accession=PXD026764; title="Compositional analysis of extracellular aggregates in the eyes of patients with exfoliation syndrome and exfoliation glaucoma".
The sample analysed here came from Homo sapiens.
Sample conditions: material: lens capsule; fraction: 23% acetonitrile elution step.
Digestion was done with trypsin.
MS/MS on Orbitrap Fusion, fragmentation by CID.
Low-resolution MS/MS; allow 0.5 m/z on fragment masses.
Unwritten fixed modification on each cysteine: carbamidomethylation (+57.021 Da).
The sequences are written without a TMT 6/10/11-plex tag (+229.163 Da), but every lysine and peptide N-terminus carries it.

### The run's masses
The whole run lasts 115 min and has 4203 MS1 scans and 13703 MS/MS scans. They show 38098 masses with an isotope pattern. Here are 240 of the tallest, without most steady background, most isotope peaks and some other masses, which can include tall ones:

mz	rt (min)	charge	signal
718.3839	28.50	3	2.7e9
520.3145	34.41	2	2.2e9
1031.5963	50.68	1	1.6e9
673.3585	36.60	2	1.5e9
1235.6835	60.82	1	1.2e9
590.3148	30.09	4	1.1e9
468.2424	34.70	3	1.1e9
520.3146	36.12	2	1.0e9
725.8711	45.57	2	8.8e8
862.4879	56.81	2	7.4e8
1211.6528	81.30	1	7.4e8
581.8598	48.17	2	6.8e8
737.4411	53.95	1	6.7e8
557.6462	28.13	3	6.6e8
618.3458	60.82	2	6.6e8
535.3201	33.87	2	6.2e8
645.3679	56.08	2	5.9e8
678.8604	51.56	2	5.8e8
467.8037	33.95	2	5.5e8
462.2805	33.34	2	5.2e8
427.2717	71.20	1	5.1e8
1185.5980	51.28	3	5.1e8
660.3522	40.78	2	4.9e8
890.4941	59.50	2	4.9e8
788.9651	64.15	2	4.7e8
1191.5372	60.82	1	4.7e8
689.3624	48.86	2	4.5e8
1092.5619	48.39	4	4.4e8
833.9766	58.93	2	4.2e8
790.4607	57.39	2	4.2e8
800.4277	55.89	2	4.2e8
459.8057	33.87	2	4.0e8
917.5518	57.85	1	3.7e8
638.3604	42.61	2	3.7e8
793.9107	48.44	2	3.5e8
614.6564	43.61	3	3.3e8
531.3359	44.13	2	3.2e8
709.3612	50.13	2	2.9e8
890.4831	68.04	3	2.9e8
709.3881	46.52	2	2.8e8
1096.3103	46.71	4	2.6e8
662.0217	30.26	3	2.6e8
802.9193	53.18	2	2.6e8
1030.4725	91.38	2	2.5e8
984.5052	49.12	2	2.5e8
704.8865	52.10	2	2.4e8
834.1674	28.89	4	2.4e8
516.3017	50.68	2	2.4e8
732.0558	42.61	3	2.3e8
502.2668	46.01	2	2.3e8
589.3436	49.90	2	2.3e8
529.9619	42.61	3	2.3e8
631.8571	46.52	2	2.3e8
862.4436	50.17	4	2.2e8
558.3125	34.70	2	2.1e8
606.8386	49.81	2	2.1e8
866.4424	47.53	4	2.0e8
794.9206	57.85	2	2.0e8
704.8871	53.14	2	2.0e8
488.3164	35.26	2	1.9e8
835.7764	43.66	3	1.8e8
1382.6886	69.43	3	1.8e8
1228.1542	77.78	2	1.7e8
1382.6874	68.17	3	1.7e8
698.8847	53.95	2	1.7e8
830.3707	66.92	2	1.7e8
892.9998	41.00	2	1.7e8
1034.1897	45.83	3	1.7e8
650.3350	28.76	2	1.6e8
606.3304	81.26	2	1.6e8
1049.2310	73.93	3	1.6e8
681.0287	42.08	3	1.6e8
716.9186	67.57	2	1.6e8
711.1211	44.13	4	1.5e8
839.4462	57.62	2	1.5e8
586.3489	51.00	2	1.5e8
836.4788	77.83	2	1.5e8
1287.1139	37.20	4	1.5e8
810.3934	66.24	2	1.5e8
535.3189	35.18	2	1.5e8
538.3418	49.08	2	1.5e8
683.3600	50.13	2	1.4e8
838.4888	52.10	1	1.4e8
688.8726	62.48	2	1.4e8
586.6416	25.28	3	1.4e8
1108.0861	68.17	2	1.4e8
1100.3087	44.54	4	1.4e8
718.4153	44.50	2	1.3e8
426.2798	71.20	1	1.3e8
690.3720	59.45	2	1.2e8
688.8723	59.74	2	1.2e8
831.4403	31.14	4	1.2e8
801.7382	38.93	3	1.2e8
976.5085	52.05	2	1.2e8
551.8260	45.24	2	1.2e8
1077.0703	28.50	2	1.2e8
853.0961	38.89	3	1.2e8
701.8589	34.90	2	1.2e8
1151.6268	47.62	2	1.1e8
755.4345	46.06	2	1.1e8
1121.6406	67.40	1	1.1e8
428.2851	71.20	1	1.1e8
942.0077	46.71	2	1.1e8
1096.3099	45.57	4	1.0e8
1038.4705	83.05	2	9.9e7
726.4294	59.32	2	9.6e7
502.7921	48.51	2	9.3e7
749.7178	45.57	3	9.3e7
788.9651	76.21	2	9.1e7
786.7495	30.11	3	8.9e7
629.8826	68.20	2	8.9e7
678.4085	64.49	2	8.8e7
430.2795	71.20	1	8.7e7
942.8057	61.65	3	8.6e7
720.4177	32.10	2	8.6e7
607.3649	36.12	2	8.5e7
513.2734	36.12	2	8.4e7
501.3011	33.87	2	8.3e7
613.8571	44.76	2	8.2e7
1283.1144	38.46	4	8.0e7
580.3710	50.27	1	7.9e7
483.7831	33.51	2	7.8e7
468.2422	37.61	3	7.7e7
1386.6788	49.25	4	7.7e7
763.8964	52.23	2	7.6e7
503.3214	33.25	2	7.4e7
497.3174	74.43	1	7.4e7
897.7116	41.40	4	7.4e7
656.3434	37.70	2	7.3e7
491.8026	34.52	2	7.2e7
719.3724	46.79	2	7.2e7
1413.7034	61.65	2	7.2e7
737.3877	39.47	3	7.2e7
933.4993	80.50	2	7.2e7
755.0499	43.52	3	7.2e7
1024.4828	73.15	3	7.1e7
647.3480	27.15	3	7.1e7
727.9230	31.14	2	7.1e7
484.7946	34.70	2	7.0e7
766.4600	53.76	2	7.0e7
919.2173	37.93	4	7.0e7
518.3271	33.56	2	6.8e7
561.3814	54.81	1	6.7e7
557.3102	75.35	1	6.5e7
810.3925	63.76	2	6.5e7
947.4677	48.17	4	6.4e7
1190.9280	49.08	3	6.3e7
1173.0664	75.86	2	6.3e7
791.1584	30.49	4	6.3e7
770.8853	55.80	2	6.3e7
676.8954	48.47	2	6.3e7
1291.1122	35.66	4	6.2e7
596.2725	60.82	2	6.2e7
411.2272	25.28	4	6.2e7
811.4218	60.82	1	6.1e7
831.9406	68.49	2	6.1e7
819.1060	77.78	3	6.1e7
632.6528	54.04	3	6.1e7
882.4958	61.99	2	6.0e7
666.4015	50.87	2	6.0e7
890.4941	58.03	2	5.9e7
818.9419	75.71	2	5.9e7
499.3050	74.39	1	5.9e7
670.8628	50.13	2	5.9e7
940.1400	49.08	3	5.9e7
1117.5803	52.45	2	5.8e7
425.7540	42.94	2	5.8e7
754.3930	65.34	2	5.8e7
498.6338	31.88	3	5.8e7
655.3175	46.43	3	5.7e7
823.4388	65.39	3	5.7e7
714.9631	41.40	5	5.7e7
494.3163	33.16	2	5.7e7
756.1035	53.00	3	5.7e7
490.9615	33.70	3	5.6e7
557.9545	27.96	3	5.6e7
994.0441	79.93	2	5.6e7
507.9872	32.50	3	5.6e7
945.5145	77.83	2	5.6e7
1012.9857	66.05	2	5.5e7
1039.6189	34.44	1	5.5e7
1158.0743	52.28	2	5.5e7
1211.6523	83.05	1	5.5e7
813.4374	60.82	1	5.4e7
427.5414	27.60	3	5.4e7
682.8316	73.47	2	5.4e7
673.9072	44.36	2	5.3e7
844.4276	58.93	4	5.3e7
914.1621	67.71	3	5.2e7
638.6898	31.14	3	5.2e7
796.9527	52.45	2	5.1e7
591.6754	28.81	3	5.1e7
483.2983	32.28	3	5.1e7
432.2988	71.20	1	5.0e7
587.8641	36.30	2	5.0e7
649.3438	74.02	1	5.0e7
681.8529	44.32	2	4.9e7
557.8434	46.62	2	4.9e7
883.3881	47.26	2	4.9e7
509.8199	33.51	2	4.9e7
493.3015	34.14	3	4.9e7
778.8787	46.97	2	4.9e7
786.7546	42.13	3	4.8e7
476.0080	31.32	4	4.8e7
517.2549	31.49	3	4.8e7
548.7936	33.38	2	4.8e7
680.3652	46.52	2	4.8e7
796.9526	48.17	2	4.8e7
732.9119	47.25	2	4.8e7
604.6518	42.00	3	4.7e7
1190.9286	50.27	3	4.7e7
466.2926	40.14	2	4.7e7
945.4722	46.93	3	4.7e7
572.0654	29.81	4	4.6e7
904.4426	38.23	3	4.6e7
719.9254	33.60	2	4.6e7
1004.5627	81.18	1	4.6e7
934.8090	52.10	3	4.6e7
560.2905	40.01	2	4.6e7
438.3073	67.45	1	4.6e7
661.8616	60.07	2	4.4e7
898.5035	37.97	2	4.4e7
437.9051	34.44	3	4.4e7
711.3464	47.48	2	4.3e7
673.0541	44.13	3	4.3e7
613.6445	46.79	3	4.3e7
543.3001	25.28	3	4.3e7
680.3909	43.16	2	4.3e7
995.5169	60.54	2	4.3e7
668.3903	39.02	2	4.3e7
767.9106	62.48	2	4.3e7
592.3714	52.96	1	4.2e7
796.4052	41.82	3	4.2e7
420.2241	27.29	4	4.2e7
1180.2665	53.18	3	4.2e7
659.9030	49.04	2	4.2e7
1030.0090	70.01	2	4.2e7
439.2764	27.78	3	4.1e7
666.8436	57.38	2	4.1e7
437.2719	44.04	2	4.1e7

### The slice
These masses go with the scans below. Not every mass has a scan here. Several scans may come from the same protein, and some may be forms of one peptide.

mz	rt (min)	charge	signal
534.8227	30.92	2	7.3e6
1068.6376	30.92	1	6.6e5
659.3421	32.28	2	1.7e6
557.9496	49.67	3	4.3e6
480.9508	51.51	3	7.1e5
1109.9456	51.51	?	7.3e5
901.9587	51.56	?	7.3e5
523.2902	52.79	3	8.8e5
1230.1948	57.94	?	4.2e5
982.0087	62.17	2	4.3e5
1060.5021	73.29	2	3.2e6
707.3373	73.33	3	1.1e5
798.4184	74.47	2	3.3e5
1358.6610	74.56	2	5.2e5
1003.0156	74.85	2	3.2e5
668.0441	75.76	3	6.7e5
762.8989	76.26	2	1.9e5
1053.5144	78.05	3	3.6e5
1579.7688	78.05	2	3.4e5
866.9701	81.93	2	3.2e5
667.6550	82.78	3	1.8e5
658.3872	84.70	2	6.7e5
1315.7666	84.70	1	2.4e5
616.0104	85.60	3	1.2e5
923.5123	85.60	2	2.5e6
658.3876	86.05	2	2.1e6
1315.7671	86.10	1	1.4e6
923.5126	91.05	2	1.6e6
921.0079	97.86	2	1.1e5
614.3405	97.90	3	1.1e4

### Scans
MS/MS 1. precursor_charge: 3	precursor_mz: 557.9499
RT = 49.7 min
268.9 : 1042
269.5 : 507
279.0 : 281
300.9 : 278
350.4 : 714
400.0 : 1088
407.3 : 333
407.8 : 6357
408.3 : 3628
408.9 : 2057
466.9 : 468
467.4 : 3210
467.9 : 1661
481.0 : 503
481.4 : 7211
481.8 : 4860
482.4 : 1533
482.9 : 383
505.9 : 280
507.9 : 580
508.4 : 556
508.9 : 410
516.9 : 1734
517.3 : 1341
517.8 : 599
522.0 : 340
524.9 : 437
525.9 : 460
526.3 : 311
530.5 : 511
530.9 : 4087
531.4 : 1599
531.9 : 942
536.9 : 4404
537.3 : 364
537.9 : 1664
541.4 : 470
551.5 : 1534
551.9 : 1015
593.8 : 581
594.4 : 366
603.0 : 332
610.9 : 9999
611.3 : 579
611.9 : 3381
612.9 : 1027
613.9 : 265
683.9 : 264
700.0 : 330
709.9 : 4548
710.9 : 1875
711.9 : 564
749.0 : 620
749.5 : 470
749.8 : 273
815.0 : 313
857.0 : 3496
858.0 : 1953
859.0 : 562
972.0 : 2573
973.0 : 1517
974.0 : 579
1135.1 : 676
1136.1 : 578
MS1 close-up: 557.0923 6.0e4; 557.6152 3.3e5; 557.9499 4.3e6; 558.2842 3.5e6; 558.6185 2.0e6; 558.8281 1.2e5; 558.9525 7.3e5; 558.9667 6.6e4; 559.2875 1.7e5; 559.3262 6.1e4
Matched peaks: b3 2+ at 268.9, b1 at 300.9, b4 2+ at 350.4, b2 at 400.0, b5 2+ at 407.8, y3 at 466.9, b6 2+ at 481.4, b7 2+ at 530.9, b3 at 536.9, precursor-H2O 3+ at 551.9, b9 2+ at 603.0, y5 at 610.9, b4 at 700.0, y6 at 709.9, y6 isotope at 710.9, b11 2+ at 749.0, b5 at 815.0, y7 at 857.0, y7 isotope at 858.0, y8 at 972.0, y8 isotope at 973.0, y9 at 1135.1, y9 isotope at 1136.1
Best hit: AVHYDFVGSYER
Certainty: 99%
From: Carbohydrate sulfotransferase 14 (CHST14, Q8NCH0)

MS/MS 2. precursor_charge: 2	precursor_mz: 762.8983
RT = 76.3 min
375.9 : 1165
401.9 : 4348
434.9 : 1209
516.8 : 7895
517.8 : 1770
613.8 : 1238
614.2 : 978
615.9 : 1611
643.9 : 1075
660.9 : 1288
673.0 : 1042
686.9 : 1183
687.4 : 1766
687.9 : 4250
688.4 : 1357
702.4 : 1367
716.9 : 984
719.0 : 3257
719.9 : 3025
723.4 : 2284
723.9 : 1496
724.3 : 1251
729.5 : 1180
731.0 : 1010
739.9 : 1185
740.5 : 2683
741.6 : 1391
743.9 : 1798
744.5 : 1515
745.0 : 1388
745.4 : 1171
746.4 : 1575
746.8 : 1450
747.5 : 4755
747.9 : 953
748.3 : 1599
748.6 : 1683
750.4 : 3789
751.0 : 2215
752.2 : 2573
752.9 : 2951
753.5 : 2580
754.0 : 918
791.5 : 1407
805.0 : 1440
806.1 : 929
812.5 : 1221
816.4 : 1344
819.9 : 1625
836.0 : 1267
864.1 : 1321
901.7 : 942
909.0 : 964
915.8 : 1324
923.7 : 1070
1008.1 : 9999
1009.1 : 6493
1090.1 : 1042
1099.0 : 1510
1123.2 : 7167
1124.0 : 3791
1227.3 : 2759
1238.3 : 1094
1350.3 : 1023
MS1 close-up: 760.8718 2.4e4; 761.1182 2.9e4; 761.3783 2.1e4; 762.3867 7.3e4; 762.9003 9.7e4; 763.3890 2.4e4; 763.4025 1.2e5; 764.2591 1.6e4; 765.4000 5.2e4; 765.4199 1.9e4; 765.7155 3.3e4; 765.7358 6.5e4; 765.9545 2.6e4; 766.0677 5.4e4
Matched peaks: b2 at 401.9, y3 at 434.9, b3 at 516.8, b3 isotope at 517.8, b4 at 615.9, y5 at 660.9, b5 at 716.9, precursor-H2O 2+ at 753.5, b6 at 864.1, y7 at 909.0, y8 at 1008.1, y8 isotope at 1009.1, b8 at 1090.1, y9 at 1123.2, y9 isotope at 1124.0, y10 at 1238.3, b10 at 1350.3
Best hit: GDDVTFPEFLR
Certainty: 98%
From: Carbohydrate sulfotransferase 14 (CHST14, Q8NCH0)

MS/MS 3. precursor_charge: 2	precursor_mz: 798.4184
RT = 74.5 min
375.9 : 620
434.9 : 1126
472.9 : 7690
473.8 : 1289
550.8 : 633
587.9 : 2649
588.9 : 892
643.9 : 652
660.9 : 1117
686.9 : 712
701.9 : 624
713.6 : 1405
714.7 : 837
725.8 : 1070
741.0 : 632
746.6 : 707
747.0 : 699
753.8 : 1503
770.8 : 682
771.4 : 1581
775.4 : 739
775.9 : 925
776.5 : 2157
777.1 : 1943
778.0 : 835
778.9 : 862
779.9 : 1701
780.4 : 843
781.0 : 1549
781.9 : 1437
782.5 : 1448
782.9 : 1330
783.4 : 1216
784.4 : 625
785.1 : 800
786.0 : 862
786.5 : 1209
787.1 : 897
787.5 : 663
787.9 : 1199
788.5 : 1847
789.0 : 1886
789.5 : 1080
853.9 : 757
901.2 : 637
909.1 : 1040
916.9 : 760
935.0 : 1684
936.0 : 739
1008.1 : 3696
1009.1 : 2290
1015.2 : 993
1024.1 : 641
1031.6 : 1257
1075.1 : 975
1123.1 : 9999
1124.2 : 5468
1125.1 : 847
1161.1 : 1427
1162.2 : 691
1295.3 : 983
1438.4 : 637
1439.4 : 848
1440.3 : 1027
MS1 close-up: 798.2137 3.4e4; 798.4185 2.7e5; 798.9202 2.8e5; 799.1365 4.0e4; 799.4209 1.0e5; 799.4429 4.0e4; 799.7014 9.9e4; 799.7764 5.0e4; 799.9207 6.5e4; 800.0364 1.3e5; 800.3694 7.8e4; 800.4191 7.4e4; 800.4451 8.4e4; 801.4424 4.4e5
Against scan 2, the neutral mass is about 71.04 Da heavier. Shared peaks include that scan's y3, y5, y7, y8 and y9. Shifted by that mass: scan 2's b2 to 472.9 (b3 here), b3 to 587.9 (b4 here), b4 to 686.9 (b5 here), b5 to 787.9 (b6 here), b6 to 935.0 (b7 here).
Matched peaks: y3 at 434.9, b3 at 472.9, b3 isotope at 473.8, b4 at 587.9, b4 isotope at 588.9, y5-NH3 at 643.9, y5 at 660.9, b5 at 686.9, b6 at 787.9, precursor-H2O 2+ at 789.0, y7 at 909.1, b7 at 935.0, b7 isotope at 936.0, y8 at 1008.1, y8 isotope at 1009.1, y9 at 1123.1, y9 isotope at 1124.2, b9 at 1161.1, b9 isotope at 1162.2, y11 at 1295.3
Best hit: AGDDVTFPEFLR
Certainty: 95%
From: Carbohydrate sulfotransferase 14 (CHST14, Q8NCH0)

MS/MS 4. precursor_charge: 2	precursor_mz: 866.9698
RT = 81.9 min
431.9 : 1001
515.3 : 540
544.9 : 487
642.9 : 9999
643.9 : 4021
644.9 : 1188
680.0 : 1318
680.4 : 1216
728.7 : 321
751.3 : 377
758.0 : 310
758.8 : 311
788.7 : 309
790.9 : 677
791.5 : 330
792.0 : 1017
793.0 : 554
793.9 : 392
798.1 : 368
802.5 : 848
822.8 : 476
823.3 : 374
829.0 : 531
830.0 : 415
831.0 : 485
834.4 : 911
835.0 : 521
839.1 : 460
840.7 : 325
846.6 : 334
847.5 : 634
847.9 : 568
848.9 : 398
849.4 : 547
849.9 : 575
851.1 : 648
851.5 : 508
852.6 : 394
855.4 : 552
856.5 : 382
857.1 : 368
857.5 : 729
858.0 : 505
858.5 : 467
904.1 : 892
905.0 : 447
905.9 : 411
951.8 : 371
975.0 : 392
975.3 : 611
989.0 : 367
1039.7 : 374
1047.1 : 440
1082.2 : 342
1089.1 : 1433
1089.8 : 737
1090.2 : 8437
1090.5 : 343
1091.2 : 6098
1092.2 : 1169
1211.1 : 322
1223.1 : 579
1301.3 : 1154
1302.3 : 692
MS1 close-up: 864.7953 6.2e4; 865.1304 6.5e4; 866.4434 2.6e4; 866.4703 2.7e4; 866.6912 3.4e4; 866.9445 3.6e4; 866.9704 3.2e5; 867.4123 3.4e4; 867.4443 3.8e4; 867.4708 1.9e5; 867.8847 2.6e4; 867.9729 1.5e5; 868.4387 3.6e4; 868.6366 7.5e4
Matched peaks: b2 at 431.9, y5 at 642.9, b10 2+ at 680.0, y6 at 758.0, y7 at 829.0, b6 at 904.1, b6 isotope at 905.0, b7 at 975.3, y9 at 1089.1, b8 at 1090.2, y11 at 1301.3, y11 isotope at 1302.3
Best hit: SDLVFLADLRPEE
Certainty: 98%
From: Carbohydrate sulfotransferase 14 (CHST14, Q8NCH0)

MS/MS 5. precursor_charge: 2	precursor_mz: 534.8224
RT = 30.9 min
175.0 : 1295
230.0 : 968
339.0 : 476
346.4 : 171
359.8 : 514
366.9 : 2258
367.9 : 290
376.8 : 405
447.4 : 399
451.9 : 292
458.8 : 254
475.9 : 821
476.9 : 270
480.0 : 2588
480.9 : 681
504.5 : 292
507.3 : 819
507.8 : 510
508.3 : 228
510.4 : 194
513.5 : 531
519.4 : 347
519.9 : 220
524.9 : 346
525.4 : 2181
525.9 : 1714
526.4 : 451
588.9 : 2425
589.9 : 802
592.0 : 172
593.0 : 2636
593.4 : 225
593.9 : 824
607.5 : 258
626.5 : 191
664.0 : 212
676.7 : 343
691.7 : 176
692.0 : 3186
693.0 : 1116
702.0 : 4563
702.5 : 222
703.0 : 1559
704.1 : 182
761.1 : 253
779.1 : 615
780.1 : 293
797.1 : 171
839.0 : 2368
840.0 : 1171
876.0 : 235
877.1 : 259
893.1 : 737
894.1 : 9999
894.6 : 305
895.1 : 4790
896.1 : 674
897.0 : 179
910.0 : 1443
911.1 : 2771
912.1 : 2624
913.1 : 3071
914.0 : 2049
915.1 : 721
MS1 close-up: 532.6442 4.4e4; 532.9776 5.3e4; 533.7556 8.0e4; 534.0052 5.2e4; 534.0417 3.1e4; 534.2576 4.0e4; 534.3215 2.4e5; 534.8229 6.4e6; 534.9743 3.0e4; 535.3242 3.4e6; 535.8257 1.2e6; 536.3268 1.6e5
Matched peaks: y1 at 175.0, a1 at 339.0, y3-NH3 at 359.8, b1 at 366.9, b1 isotope at 367.9, y3 at 376.8, a2 at 451.9, y4-NH3 at 458.8, y4 at 475.9, y4 isotope at 476.9, b2 at 480.0, b2 isotope at 480.9, precursor-H2O 2+ at 525.4, y5 at 588.9, y5 isotope at 589.9, b3 at 593.0, b4 at 692.0, b4 isotope at 693.0, y6 at 702.0, b5-H2O at 761.1, b5 at 779.1, b5 isotope at 780.1, b6-H2O at 876.0, b6 at 894.1
Best hit: HILVSDR
Certainty: 95%
From: Carbohydrate sulfotransferase 14 (CHST14, Q8NCH0)

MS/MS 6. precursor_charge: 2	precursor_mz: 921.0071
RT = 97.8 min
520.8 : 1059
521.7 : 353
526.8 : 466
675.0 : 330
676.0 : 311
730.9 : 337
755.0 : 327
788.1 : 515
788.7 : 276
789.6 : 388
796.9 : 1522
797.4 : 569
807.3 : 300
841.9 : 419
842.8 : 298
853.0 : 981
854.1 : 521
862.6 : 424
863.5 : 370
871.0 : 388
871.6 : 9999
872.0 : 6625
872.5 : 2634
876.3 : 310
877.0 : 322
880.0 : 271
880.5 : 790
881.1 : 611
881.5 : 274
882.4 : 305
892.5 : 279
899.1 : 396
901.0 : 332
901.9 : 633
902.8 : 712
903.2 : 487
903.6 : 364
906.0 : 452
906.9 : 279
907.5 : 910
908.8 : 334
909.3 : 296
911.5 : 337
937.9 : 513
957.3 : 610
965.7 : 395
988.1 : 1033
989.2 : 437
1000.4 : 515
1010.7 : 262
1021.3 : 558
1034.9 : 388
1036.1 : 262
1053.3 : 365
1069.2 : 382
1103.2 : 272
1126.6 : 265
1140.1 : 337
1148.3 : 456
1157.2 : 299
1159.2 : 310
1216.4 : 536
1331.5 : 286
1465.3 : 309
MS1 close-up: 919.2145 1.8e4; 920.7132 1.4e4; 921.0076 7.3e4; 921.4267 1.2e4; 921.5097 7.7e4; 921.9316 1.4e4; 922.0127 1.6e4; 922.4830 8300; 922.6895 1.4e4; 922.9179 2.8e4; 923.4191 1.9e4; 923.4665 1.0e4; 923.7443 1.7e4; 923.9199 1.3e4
Matched peaks: b3-H3PO4 at 526.8, y4 at 675.0, b5-H3PO4 at 755.0, y5 at 788.1, b5 at 853.0, b5 isotope at 854.1, precursor-H3PO4 2+ at 871.6, y7 at 988.1, y7 isotope at 989.2, b7 at 1053.3, y8 at 1103.2, b8-H2O at 1148.3, y9 at 1216.4, y10 at 1331.5, b11 at 1465.3
Best hit: S(ph)LDLDSIIAEVK
Certainty: 95%
From: Keratin, type II cytoskeletal 1 (KRT1, P04264) (or a close relative), a common contaminant

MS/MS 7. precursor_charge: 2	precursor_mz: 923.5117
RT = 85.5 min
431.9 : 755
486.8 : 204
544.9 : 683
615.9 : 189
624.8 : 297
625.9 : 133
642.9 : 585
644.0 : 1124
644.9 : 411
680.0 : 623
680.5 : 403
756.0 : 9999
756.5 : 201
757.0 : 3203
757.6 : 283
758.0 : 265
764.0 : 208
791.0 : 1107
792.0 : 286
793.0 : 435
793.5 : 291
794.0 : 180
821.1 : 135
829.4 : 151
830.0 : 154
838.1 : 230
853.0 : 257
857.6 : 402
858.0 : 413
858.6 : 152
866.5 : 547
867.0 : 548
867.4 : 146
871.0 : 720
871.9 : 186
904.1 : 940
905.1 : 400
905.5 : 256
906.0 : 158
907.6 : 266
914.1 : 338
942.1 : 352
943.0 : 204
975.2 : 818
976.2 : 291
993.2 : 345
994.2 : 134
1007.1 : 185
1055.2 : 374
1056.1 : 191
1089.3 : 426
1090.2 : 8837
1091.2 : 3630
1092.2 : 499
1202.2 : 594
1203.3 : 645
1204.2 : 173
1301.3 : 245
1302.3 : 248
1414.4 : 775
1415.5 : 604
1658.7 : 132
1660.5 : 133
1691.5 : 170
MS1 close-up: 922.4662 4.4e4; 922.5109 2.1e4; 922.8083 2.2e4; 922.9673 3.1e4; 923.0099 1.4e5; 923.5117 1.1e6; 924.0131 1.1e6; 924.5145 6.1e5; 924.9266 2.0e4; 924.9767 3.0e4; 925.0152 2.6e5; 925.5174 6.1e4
Against scan 4, this peptide measures about 113.08 Da heavier. Shared peaks include that scan's b2, b6, b7 and b8. Moved by the same mass: scan 4's y5 to 756.0 (y6 here), y6 to 871.0 (y7 here), y7 to 942.1 (y8 here), y9 to 1202.2 (y10 here), y11 to 1414.4 (y12 here).
Matched peaks: b2 at 431.9, y4 at 486.8, b3 at 544.9, y5 at 642.9, b4 at 644.0, b4 isotope at 644.9, y6 at 756.0, b5 at 791.0, b5 isotope at 792.0, y7 at 871.0, y7 isotope at 871.9, b6 at 904.1, b6 isotope at 905.1, precursor-H2O 2+ at 914.1, y8 at 942.1, y8 isotope at 943.0, b7 at 975.2, b7 isotope at 976.2, y9 at 1055.2, y9 isotope at 1056.1, b8 at 1090.2, b8 isotope at 1091.2, y10 at 1202.2, b9 at 1203.3, b9 isotope at 1204.2, y11 at 1301.3, y11 isotope at 1302.3, y12 at 1414.4, y12 isotope at 1415.5
Best hit: SDLVFLADLRPEEI
Certainty: 99%
From: Carbohydrate sulfotransferase 14 (CHST14, Q8NCH0)

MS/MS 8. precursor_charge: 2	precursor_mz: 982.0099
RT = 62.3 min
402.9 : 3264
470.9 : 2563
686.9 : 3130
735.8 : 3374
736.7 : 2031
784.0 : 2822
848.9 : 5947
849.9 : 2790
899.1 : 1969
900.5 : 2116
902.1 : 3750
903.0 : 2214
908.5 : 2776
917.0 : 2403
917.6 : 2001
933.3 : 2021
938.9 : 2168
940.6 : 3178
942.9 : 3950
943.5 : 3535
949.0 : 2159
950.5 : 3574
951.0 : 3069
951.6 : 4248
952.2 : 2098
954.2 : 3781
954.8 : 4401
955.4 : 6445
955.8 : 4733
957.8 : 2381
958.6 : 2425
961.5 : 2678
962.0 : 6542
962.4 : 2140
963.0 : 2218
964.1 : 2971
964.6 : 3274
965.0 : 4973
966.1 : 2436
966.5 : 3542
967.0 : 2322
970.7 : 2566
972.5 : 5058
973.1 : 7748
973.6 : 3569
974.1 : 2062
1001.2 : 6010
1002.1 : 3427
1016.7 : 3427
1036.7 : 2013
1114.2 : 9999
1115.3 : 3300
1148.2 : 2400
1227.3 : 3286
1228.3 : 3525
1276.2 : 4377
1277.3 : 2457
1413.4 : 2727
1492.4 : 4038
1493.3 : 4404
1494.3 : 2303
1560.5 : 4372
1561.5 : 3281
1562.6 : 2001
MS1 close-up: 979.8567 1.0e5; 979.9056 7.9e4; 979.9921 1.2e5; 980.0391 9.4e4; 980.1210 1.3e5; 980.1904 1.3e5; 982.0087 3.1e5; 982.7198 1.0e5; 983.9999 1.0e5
Matched peaks: y3 at 402.9, b2 at 470.9, b4 at 686.9, y6 at 735.8, y6 isotope at 736.7, y7 at 848.9, y7 isotope at 849.9, b6 at 902.1, b6 isotope at 903.0, precursor-H2O 2+ at 972.5, b7 at 1001.2, b7 isotope at 1002.1, b8 at 1114.2, b8 isotope at 1115.3, b9 at 1227.3, y11 at 1276.2, y11 isotope at 1277.3, y13 at 1492.4, y13 isotope at 1493.3, b12 at 1560.5, b12 isotope at 1561.5
Best hit: QISETNVILSMDNNR
Certainty: 95%
From: Keratin, type II cytoskeletal 1 (KRT1, P04264) (or a close relative), a common contaminant

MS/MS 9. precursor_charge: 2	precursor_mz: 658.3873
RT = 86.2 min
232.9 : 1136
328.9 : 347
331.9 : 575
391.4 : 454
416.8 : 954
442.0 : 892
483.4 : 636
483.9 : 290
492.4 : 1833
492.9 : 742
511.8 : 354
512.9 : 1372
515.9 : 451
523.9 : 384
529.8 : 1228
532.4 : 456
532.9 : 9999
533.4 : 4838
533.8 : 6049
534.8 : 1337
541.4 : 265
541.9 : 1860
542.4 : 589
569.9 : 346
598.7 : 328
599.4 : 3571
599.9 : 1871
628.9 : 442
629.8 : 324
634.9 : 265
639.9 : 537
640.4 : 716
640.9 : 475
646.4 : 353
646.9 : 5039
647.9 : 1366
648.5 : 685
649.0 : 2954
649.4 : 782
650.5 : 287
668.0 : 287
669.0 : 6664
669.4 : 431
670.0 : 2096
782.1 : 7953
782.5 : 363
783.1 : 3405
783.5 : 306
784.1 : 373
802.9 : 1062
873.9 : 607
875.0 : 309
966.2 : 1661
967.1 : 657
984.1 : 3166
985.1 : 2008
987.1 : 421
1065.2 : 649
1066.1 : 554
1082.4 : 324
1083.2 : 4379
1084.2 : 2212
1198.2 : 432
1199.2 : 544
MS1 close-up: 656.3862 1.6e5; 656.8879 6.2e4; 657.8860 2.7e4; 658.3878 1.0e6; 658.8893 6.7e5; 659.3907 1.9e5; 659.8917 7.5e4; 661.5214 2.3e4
Matched peaks: y2 at 232.9, b1 at 328.9, y3 at 331.9, b2 at 442.0, b3 at 512.9, y5-H2O at 515.9, y5 at 533.8, y5 isotope at 534.8, a4 at 541.9, b4 at 569.9, y6-H2O at 628.9, y6 at 646.9, y6 isotope at 647.9, precursor-H2O 2+ at 649.0, b5 at 669.0, b6 at 782.1, y8 at 802.9, b8-H2O at 966.2, b8-H2O isotope at 967.1, b8 at 984.1, b8 isotope at 985.1, y10 at 987.1, b9-H2O at 1065.2, b9-H2O isotope at 1066.1, b9 at 1083.2, b9 isotope at 1084.2, b10 at 1198.2
Best hit: VLAGVLDSVDV
Certainty: 99%
From: Carbohydrate sulfotransferase 14 (CHST14, Q8NCH0)

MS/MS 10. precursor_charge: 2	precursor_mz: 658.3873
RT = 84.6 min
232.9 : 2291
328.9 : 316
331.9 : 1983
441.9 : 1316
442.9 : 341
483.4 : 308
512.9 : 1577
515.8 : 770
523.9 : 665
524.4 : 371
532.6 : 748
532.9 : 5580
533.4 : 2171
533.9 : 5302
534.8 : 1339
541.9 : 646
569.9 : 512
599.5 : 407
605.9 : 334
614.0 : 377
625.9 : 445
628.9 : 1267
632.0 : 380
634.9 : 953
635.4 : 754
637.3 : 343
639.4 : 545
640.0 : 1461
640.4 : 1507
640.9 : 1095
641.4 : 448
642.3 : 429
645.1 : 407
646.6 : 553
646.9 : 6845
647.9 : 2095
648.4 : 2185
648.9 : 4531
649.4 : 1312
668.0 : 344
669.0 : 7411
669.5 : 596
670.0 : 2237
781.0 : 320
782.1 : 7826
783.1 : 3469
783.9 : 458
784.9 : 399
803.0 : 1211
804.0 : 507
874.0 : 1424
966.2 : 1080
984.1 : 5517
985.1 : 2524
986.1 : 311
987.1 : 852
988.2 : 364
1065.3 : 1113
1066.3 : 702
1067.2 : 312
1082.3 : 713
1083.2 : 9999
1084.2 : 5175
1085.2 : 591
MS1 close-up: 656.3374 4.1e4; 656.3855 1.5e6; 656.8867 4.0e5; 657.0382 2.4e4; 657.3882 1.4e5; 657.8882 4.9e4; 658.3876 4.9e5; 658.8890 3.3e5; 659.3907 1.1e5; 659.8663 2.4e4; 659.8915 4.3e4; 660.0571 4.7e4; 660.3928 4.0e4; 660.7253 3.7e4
The same precursor as scan 9, but 2 min earlier. Shared peaks include scan 9's b8, b9, y2, y3, y5, y6, y8 and y10.
Matched peaks: y2 at 232.9, b1 at 328.9, y3 at 331.9, b2 at 441.9, b2 isotope at 442.9, b3 at 512.9, y5-H2O at 515.8, y5 at 533.9, y5 isotope at 534.8, b4 at 569.9, y6-H2O at 628.9, y6 at 646.9, y6 isotope at 647.9, precursor-H2O 2+ at 648.9, b5 at 669.0, b6 at 782.1, b6 isotope at 783.1, y8 at 803.0, y8 isotope at 804.0, y9 at 874.0, b8-H2O at 966.2, b8 at 984.1, b8 isotope at 985.1, y10 at 987.1, y10 isotope at 988.2, b9-H2O at 1065.3, b9-H2O isotope at 1066.3, b9 at 1083.2, b9 isotope at 1084.2
Best hit: VLAGVLDSVDV
Certainty: 95%
From: Carbohydrate sulfotransferase 14 (CHST14, Q8NCH0)

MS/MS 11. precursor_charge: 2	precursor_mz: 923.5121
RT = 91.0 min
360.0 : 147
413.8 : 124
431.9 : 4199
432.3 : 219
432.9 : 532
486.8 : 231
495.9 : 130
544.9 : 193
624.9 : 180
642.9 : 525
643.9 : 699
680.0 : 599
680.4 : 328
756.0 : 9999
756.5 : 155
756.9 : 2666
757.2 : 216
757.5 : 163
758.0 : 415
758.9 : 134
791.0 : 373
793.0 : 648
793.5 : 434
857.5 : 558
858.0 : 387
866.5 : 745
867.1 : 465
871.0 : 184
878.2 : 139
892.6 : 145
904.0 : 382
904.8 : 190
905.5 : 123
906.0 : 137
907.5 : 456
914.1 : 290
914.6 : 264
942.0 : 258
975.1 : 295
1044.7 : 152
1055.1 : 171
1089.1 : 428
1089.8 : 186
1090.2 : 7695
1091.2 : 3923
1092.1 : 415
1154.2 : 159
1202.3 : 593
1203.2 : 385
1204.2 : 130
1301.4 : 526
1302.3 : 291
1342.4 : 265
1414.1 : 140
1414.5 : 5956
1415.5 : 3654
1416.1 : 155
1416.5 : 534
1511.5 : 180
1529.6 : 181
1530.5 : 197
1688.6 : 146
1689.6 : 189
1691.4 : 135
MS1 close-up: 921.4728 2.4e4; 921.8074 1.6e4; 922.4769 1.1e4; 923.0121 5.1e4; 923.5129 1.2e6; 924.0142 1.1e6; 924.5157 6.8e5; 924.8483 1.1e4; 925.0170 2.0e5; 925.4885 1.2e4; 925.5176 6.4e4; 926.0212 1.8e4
The same precursor as scan 7, but 6 min later. The peaks in common include that scan's b8, y4, y5, y6, y8, y10, y11 and y12.
Matched peaks: b2 at 431.9, y4 at 486.8, y5 at 642.9, b4 at 643.9, y6 at 756.0, b5 at 791.0, precursor-H2O 2+ at 914.1, y8 at 942.0, b7 at 975.1, b8 at 1090.2, b8 isotope at 1091.2, y10 at 1202.3, y11 at 1301.4, y11 isotope at 1302.3, b10-NH3 at 1342.4, y12 at 1414.5, y12 isotope at 1415.5
Best hit: SDLVFLADLRPEEI
Certainty: 99%
From: Carbohydrate sulfotransferase 14 (CHST14, Q8NCH0)

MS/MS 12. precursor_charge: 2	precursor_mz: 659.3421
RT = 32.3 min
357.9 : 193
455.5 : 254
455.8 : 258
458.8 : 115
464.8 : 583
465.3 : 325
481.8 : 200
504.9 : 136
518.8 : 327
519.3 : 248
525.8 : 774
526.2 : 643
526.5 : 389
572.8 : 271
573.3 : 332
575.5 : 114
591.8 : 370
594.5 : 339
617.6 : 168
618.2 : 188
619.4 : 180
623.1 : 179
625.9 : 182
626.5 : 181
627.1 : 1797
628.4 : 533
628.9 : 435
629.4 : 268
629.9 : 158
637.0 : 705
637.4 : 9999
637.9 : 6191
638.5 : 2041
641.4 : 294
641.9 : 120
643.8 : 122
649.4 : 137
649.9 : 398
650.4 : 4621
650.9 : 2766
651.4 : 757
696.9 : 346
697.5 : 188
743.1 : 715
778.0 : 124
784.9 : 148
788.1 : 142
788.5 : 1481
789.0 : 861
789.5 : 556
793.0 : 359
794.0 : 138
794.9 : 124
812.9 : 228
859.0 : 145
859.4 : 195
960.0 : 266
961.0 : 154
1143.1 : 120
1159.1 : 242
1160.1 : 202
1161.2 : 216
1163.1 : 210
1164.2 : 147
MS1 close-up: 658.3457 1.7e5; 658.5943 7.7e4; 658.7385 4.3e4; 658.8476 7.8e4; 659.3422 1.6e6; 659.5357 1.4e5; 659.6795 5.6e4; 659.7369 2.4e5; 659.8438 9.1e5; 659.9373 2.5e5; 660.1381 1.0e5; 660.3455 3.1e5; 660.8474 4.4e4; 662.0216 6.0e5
Matched peaks: nothing assigned
Best hit: no confident match

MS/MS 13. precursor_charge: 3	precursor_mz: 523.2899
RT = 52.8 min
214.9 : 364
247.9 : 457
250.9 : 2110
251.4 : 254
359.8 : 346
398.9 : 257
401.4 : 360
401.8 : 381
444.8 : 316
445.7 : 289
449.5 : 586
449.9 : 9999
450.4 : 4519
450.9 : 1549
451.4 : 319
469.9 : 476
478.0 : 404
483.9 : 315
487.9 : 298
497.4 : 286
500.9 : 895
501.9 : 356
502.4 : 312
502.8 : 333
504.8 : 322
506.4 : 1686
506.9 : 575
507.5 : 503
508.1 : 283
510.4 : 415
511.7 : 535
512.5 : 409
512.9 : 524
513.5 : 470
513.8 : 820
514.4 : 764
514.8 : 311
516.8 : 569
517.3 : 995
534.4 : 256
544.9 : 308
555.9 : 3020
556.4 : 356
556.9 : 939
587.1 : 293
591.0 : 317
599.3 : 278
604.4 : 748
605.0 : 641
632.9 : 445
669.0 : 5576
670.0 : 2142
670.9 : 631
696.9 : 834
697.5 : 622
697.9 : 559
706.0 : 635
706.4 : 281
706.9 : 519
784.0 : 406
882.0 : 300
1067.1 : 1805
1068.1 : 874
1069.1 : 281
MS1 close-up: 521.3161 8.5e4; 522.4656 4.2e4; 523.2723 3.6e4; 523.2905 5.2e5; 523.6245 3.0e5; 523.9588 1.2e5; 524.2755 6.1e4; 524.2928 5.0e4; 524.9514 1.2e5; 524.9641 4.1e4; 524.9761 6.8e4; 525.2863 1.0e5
Matched peaks: b2 2+ at 250.9, y3 at 359.8, b5 2+ at 449.9, b2-NH3 at 483.9, b2 at 500.9, b2 isotope at 501.9, b6 2+ at 506.4, precursor-H2O 3+ at 517.3, y5 at 555.9, y6 at 669.0, y6 isotope at 670.0, b10 2+ at 696.9, y9 at 1067.1, y9 isotope at 1068.1
Best hit: RDPWDLPVGQR
Certainty: 95%
From: Carbohydrate sulfotransferase 14 (CHST14, Q8NCH0)

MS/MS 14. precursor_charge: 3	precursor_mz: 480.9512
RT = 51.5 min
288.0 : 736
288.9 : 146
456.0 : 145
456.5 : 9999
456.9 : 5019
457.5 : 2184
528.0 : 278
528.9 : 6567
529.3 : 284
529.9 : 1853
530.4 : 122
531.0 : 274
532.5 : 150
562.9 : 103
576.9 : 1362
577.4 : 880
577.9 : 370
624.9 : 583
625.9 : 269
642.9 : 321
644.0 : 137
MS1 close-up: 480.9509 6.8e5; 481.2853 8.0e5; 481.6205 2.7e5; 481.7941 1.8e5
Matched peaks: y2 at 288.0, y7 2+ at 456.5, y4-H2O at 528.0, b3 at 529.3, b8 2+ at 576.9, b9-H2O 2+ at 624.9
Best hit: LADLRPEEIR
Certainty: 40%
Lower-ranked matches: anything else (60%)
From: Carbohydrate sulfotransferase 14 (CHST14, Q8NCH0), if the peptide is right

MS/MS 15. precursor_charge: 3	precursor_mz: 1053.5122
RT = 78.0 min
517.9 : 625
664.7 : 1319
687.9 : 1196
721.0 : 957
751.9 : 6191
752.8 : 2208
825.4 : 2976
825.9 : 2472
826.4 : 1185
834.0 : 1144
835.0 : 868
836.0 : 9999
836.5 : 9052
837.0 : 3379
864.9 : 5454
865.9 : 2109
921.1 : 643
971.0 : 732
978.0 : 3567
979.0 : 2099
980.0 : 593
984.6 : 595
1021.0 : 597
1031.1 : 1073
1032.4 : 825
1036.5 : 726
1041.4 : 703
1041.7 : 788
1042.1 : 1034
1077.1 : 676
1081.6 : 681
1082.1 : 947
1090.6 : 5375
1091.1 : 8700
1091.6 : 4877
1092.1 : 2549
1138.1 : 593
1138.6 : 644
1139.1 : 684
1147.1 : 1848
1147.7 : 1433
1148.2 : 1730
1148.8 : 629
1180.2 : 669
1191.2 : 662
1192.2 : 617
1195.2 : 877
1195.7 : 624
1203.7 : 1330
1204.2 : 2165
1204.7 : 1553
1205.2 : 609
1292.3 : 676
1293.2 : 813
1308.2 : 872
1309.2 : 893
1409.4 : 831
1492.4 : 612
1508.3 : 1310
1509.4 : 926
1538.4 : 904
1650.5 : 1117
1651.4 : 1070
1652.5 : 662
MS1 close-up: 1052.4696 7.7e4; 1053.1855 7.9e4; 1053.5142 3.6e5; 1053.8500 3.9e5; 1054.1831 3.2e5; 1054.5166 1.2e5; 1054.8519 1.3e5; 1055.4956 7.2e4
Matched peaks: y4 at 517.9, b4 at 721.0, y6 at 751.9, y6 isotope at 752.8, b12 2+ at 825.4, b5 at 834.0, y7 at 864.9, y7 isotope at 865.9, b6 at 921.1, y8 at 978.0, y8 isotope at 979.0, b7-H2O at 1031.1, b16-H2O 2+ at 1032.4, b16 2+ at 1041.4, y9 at 1077.1, b17-H2O 2+ at 1081.6, b17 2+ at 1091.1, b18 2+ at 1147.1, b8 at 1180.2, y10 at 1191.2, y10 isotope at 1192.2, b19 2+ at 1204.2, y11 at 1292.3, b9 at 1308.2, b9 isotope at 1309.2, b10 at 1409.4, b24 2+ at 1492.4, y13 at 1508.3, y13 isotope at 1509.4, b12 at 1650.5, b12 isotope at 1651.4
Best hit: YQAELSQMQTQISETNVILSM(ox)DNNR
Certainty: 99%
From: Keratin, type II cytoskeletal 1 (KRT1, P04264) (or a close relative), a common contaminant

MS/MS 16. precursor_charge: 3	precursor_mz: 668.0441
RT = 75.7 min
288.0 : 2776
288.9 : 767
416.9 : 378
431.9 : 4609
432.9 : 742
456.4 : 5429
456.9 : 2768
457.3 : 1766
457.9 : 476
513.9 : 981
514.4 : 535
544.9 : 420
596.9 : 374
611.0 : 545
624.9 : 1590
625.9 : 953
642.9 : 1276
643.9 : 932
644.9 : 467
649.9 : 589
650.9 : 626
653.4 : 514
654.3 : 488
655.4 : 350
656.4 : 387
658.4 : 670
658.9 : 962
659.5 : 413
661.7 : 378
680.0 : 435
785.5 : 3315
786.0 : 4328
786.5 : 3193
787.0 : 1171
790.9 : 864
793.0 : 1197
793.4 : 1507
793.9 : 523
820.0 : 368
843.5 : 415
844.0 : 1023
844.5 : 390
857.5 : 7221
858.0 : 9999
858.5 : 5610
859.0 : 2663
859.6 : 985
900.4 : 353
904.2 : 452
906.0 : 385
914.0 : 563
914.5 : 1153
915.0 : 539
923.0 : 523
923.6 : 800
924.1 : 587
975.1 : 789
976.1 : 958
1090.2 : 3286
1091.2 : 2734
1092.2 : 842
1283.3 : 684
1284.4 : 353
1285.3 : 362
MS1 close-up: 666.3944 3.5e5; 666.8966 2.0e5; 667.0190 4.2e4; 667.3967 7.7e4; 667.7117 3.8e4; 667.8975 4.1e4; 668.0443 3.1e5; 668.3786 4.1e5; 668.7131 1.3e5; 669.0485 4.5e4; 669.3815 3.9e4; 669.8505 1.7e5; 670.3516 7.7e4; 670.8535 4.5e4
Relative to scan 11, the neutral mass is about 156.10 Da heavier. Shared peaks include that scan's b2 and b8. Shifted by that mass: scan 11's y4 to 642.9 (y5 here).
Matched peaks: y2 at 288.0, y3 at 416.9, b2 at 431.9, b2 isotope at 432.9, y7 2+ at 456.4, y8 2+ at 513.9, b3 at 544.9, y5-H2O at 624.9, y5 at 642.9, y13 2+ at 786.0, b12 2+ at 793.4, b13 2+ at 858.0, b6 at 904.2, b14 2+ at 914.5, b8 at 1090.2, b8 isotope at 1091.2
Best hit: SDLVFLADLRPEEIR
Certainty: 99%
From: Carbohydrate sulfotransferase 14 (CHST14, Q8NCH0)

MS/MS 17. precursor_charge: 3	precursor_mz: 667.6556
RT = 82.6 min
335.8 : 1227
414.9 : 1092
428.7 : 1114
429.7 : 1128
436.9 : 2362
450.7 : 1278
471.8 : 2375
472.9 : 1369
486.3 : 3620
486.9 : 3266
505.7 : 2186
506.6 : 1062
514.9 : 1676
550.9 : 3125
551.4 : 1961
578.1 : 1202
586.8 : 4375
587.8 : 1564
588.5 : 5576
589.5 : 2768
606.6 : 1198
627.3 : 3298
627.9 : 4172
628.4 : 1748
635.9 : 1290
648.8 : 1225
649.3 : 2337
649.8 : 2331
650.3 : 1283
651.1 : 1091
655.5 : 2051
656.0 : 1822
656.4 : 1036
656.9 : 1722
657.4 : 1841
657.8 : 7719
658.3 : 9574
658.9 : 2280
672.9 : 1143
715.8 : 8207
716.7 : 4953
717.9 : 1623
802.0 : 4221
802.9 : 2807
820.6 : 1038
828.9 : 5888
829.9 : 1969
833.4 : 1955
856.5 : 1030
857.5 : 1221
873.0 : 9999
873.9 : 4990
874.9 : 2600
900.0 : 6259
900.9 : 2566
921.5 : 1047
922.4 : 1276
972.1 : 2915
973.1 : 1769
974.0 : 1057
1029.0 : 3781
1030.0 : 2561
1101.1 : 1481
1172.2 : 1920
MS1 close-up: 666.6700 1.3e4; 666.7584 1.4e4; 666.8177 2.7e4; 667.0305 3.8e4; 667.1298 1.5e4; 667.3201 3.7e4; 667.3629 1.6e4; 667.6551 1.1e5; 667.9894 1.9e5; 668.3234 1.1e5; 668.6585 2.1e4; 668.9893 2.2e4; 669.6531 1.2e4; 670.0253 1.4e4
Matched peaks: y6 2+ at 414.9, y3 at 471.8, b2 at 486.9, y8 2+ at 514.9, b7 2+ at 550.9, y4 at 586.8, y4 isotope at 587.8, b3 at 672.9, y5 at 715.8, y5 isotope at 716.7, b4 at 802.0, b4 isotope at 802.9, y6 at 828.9, y6 isotope at 829.9, b12 2+ at 833.4, b5 at 873.0, b5 isotope at 873.9, y7 at 900.0, y7 isotope at 900.9, b6 at 972.1, b6 isotope at 973.1, y8 at 1029.0, y8 isotope at 1030.0, b7 at 1101.1, b8 at 1172.2
Best hit: WAWEAVEALEN(deam)HCR
Certainty: 90%
Lower-ranked matches: WAWEAVEALENHCR(cit) (5%)
The fragments leave the site open.
From: Mannosyl-oligosaccharide 1,2-alpha-mannosidase IA (MAN1A1, P33908)

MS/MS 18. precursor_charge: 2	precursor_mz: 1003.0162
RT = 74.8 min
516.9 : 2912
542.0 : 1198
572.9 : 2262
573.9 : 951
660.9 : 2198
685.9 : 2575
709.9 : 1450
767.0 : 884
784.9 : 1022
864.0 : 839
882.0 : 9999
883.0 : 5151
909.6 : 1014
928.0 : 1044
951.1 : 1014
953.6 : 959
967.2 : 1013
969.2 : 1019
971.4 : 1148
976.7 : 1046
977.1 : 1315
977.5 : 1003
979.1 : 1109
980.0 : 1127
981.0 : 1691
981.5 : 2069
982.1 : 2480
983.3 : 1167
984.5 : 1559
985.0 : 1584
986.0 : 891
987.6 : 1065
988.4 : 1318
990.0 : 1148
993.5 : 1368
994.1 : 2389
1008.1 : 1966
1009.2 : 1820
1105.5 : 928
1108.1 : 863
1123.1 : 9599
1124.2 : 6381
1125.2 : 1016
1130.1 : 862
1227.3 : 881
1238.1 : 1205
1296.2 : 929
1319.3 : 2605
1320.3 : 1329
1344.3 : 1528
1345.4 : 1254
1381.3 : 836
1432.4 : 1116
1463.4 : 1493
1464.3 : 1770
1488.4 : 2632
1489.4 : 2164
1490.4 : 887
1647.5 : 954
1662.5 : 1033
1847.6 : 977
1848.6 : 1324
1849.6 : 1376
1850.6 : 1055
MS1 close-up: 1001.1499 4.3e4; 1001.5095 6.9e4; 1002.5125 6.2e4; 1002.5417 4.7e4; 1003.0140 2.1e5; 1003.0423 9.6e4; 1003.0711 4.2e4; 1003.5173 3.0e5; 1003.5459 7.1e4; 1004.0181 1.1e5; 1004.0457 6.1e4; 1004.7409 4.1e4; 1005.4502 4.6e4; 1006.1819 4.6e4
Compared with scan 3, this peptide measures about 409.20 Da heavier. Recurring here: scan 3's y5, y8 and y9. Moved by the same mass: scan 3's b3 to 882.0 (b8 here), b7 to 1344.3 (b12 here).
Matched peaks: b4 at 542.0, y5 at 660.9, b6 at 709.9, b7 at 767.0, b8-H2O at 864.0, b8 at 882.0, b8 isotope at 883.0, b9-H2O at 979.1, precursor-H2O 2+ at 993.5, y8 at 1008.1, y9 at 1123.1, y9 isotope at 1124.2, y10 at 1238.1, b12 at 1344.3, b12 isotope at 1345.4, y13 at 1463.4, y15 at 1647.5
Best hit: AGPSPAGDDVTFPEFLR
Certainty: 98%
From: Carbohydrate sulfotransferase 14 (CHST14, Q8NCH0)

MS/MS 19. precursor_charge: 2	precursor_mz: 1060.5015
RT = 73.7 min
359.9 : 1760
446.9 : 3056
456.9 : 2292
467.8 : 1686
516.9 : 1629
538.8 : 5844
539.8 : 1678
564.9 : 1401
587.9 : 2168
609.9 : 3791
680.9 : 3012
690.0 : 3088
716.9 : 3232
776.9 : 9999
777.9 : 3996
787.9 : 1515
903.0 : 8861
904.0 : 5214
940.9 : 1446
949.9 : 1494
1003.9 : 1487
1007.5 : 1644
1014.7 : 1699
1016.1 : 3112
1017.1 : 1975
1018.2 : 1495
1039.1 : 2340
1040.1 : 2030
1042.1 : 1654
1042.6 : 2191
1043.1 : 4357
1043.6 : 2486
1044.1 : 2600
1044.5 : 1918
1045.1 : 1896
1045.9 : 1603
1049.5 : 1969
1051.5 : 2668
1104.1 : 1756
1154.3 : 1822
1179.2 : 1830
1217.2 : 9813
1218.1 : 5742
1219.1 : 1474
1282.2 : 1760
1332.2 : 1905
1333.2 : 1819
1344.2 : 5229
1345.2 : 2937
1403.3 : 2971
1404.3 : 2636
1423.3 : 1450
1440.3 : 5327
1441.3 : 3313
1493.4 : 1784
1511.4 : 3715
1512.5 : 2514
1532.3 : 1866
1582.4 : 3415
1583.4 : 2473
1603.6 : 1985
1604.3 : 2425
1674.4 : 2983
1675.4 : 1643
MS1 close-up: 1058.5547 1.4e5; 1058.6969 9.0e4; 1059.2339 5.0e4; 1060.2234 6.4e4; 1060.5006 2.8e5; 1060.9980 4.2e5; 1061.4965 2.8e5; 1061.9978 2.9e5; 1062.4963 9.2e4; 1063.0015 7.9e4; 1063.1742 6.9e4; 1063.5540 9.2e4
Matched peaks: b2 at 516.9, y5 at 564.9, b3 at 587.9, b4 at 716.9, b6 at 903.0, b6 isotope at 904.0, b7 at 1016.1, b7 isotope at 1017.1, y9 at 1104.1, b8 at 1179.2, y10 at 1217.2, y10 isotope at 1218.1, y11 at 1332.2, y11 isotope at 1333.2, y12 at 1403.3, y12 isotope at 1404.3, y13 at 1532.3, y14 at 1603.6
Best hit: TWAEADLYCSEFSVGR
Certainty: 98%
From: C-type lectin domain family 19 member A (CLEC19A, Q6UXS0)

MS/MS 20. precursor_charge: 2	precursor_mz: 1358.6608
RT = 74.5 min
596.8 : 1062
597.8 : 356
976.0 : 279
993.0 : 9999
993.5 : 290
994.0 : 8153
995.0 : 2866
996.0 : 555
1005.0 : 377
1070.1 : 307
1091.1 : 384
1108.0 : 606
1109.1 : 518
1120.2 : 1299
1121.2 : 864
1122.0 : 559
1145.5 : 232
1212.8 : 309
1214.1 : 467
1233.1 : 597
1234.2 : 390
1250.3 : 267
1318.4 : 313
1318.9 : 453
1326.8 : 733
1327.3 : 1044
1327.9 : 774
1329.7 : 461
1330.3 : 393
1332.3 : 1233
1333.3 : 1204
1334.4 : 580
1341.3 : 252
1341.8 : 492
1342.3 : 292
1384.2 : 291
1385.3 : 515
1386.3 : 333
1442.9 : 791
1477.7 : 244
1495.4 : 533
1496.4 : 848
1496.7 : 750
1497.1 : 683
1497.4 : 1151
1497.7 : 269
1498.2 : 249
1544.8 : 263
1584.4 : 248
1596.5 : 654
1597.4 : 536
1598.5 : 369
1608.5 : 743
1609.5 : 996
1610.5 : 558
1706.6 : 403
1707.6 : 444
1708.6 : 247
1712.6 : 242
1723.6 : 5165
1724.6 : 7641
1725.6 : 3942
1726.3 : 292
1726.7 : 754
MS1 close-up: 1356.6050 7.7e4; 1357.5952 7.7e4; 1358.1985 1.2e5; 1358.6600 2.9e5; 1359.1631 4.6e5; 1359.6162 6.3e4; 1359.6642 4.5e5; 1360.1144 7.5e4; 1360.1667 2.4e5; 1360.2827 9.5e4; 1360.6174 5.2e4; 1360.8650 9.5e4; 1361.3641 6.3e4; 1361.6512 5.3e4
Matched peaks: y4 at 596.8, y4 isotope at 597.8, y8-NH3 at 976.0, y8 at 993.0, b7 at 1005.0, y9-NH3 at 1091.1, y9 at 1108.0, y9 isotope at 1109.1, b8 at 1120.2, b8 isotope at 1121.2, b9 at 1233.1, b9 isotope at 1234.2, b10 at 1332.3, b10 isotope at 1333.3, y11 at 1384.2, b11 at 1495.4, y13 at 1596.5, y13 isotope at 1597.4, b12 at 1608.5, b13-NH3 at 1706.6, b13-NH3 isotope at 1707.6, b13 at 1723.6
Best hit: FNSPTTQDLVYIDPSPDYCVR
Certainty: 65%
Lower-ranked matches: anything else (35%)
From: Protein Wnt-5a (WNT5A, P41221), if the peptide is right

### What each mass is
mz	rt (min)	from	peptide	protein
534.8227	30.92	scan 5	HILVSDR	CHST14
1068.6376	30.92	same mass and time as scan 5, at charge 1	HILVSDR	CHST14
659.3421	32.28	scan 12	unknown	-
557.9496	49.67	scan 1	AVHYDFVGSYER	CHST14
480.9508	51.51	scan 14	LADLRPEEIR (only a guess)	CHST14, if the peptide is right
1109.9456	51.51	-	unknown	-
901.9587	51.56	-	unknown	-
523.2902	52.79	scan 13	RDPWDLPVGQR	CHST14
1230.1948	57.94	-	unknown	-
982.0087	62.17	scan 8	QISETNVILSMDNNR	KRT1 (or a close relative), a contaminant
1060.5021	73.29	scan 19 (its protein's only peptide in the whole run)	TWAEADLYCSEFSVGR	CLEC19A (rests on one peptide)
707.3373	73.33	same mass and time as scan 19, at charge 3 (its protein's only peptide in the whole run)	TWAEADLYCSEFSVGR	CLEC19A (rests on one peptide)
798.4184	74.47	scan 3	AGDDVTFPEFLR	CHST14
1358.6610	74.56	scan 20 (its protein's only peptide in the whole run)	FNSPTTQDLVYIDPSPDYCVR (uncertain)	WNT5A, if the peptide is right (rests on one peptide)
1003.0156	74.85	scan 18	AGPSPAGDDVTFPEFLR	CHST14
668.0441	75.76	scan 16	SDLVFLADLRPEEIR	CHST14
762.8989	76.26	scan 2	GDDVTFPEFLR	CHST14
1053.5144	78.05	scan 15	YQAELSQMQTQISETNVILSM(ox)DNNR	KRT1 (or a close relative), a contaminant
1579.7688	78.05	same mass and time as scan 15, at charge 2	YQAELSQMQTQISETNVILSM(ox)DNNR	KRT1 (or a close relative), a contaminant
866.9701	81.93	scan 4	SDLVFLADLRPEE	CHST14
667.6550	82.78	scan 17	WAWEAVEALEN(deam)HCR (site uncertain)	MAN1A1
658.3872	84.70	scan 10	VLAGVLDSVDV	CHST14
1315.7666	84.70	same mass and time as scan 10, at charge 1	VLAGVLDSVDV	CHST14
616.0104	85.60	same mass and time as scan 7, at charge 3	SDLVFLADLRPEEI	CHST14
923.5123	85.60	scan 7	SDLVFLADLRPEEI	CHST14
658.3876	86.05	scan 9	VLAGVLDSVDV	CHST14
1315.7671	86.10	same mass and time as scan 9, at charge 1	VLAGVLDSVDV	CHST14
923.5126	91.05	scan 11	SDLVFLADLRPEEI	CHST14
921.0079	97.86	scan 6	S(ph)LDLDSIIAEVK	KRT1 (or a close relative), a contaminant
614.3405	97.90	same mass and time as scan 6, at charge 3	S(ph)LDLDSIIAEVK	KRT1 (or a close relative), a contaminant

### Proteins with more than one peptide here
- Scans 1, 2, 3, 4, 5, 7, 9, 10, 11, 13, 16 and 18: 10 peptides of Carbohydrate sulfotransferase 14 (CHST14, Q8NCH0). These scans cover residues 124-134, 140-146, 168-178, 186-200, 249-265 and 290-301 of its 376 residues. Scan 14 may belong here too.
- Scans 6, 8 and 15: 3 peptides of Keratin, type II cytoskeletal 1 (KRT1, P04264), a common contaminant. These scans cover residues 319-355 of its 644 residues.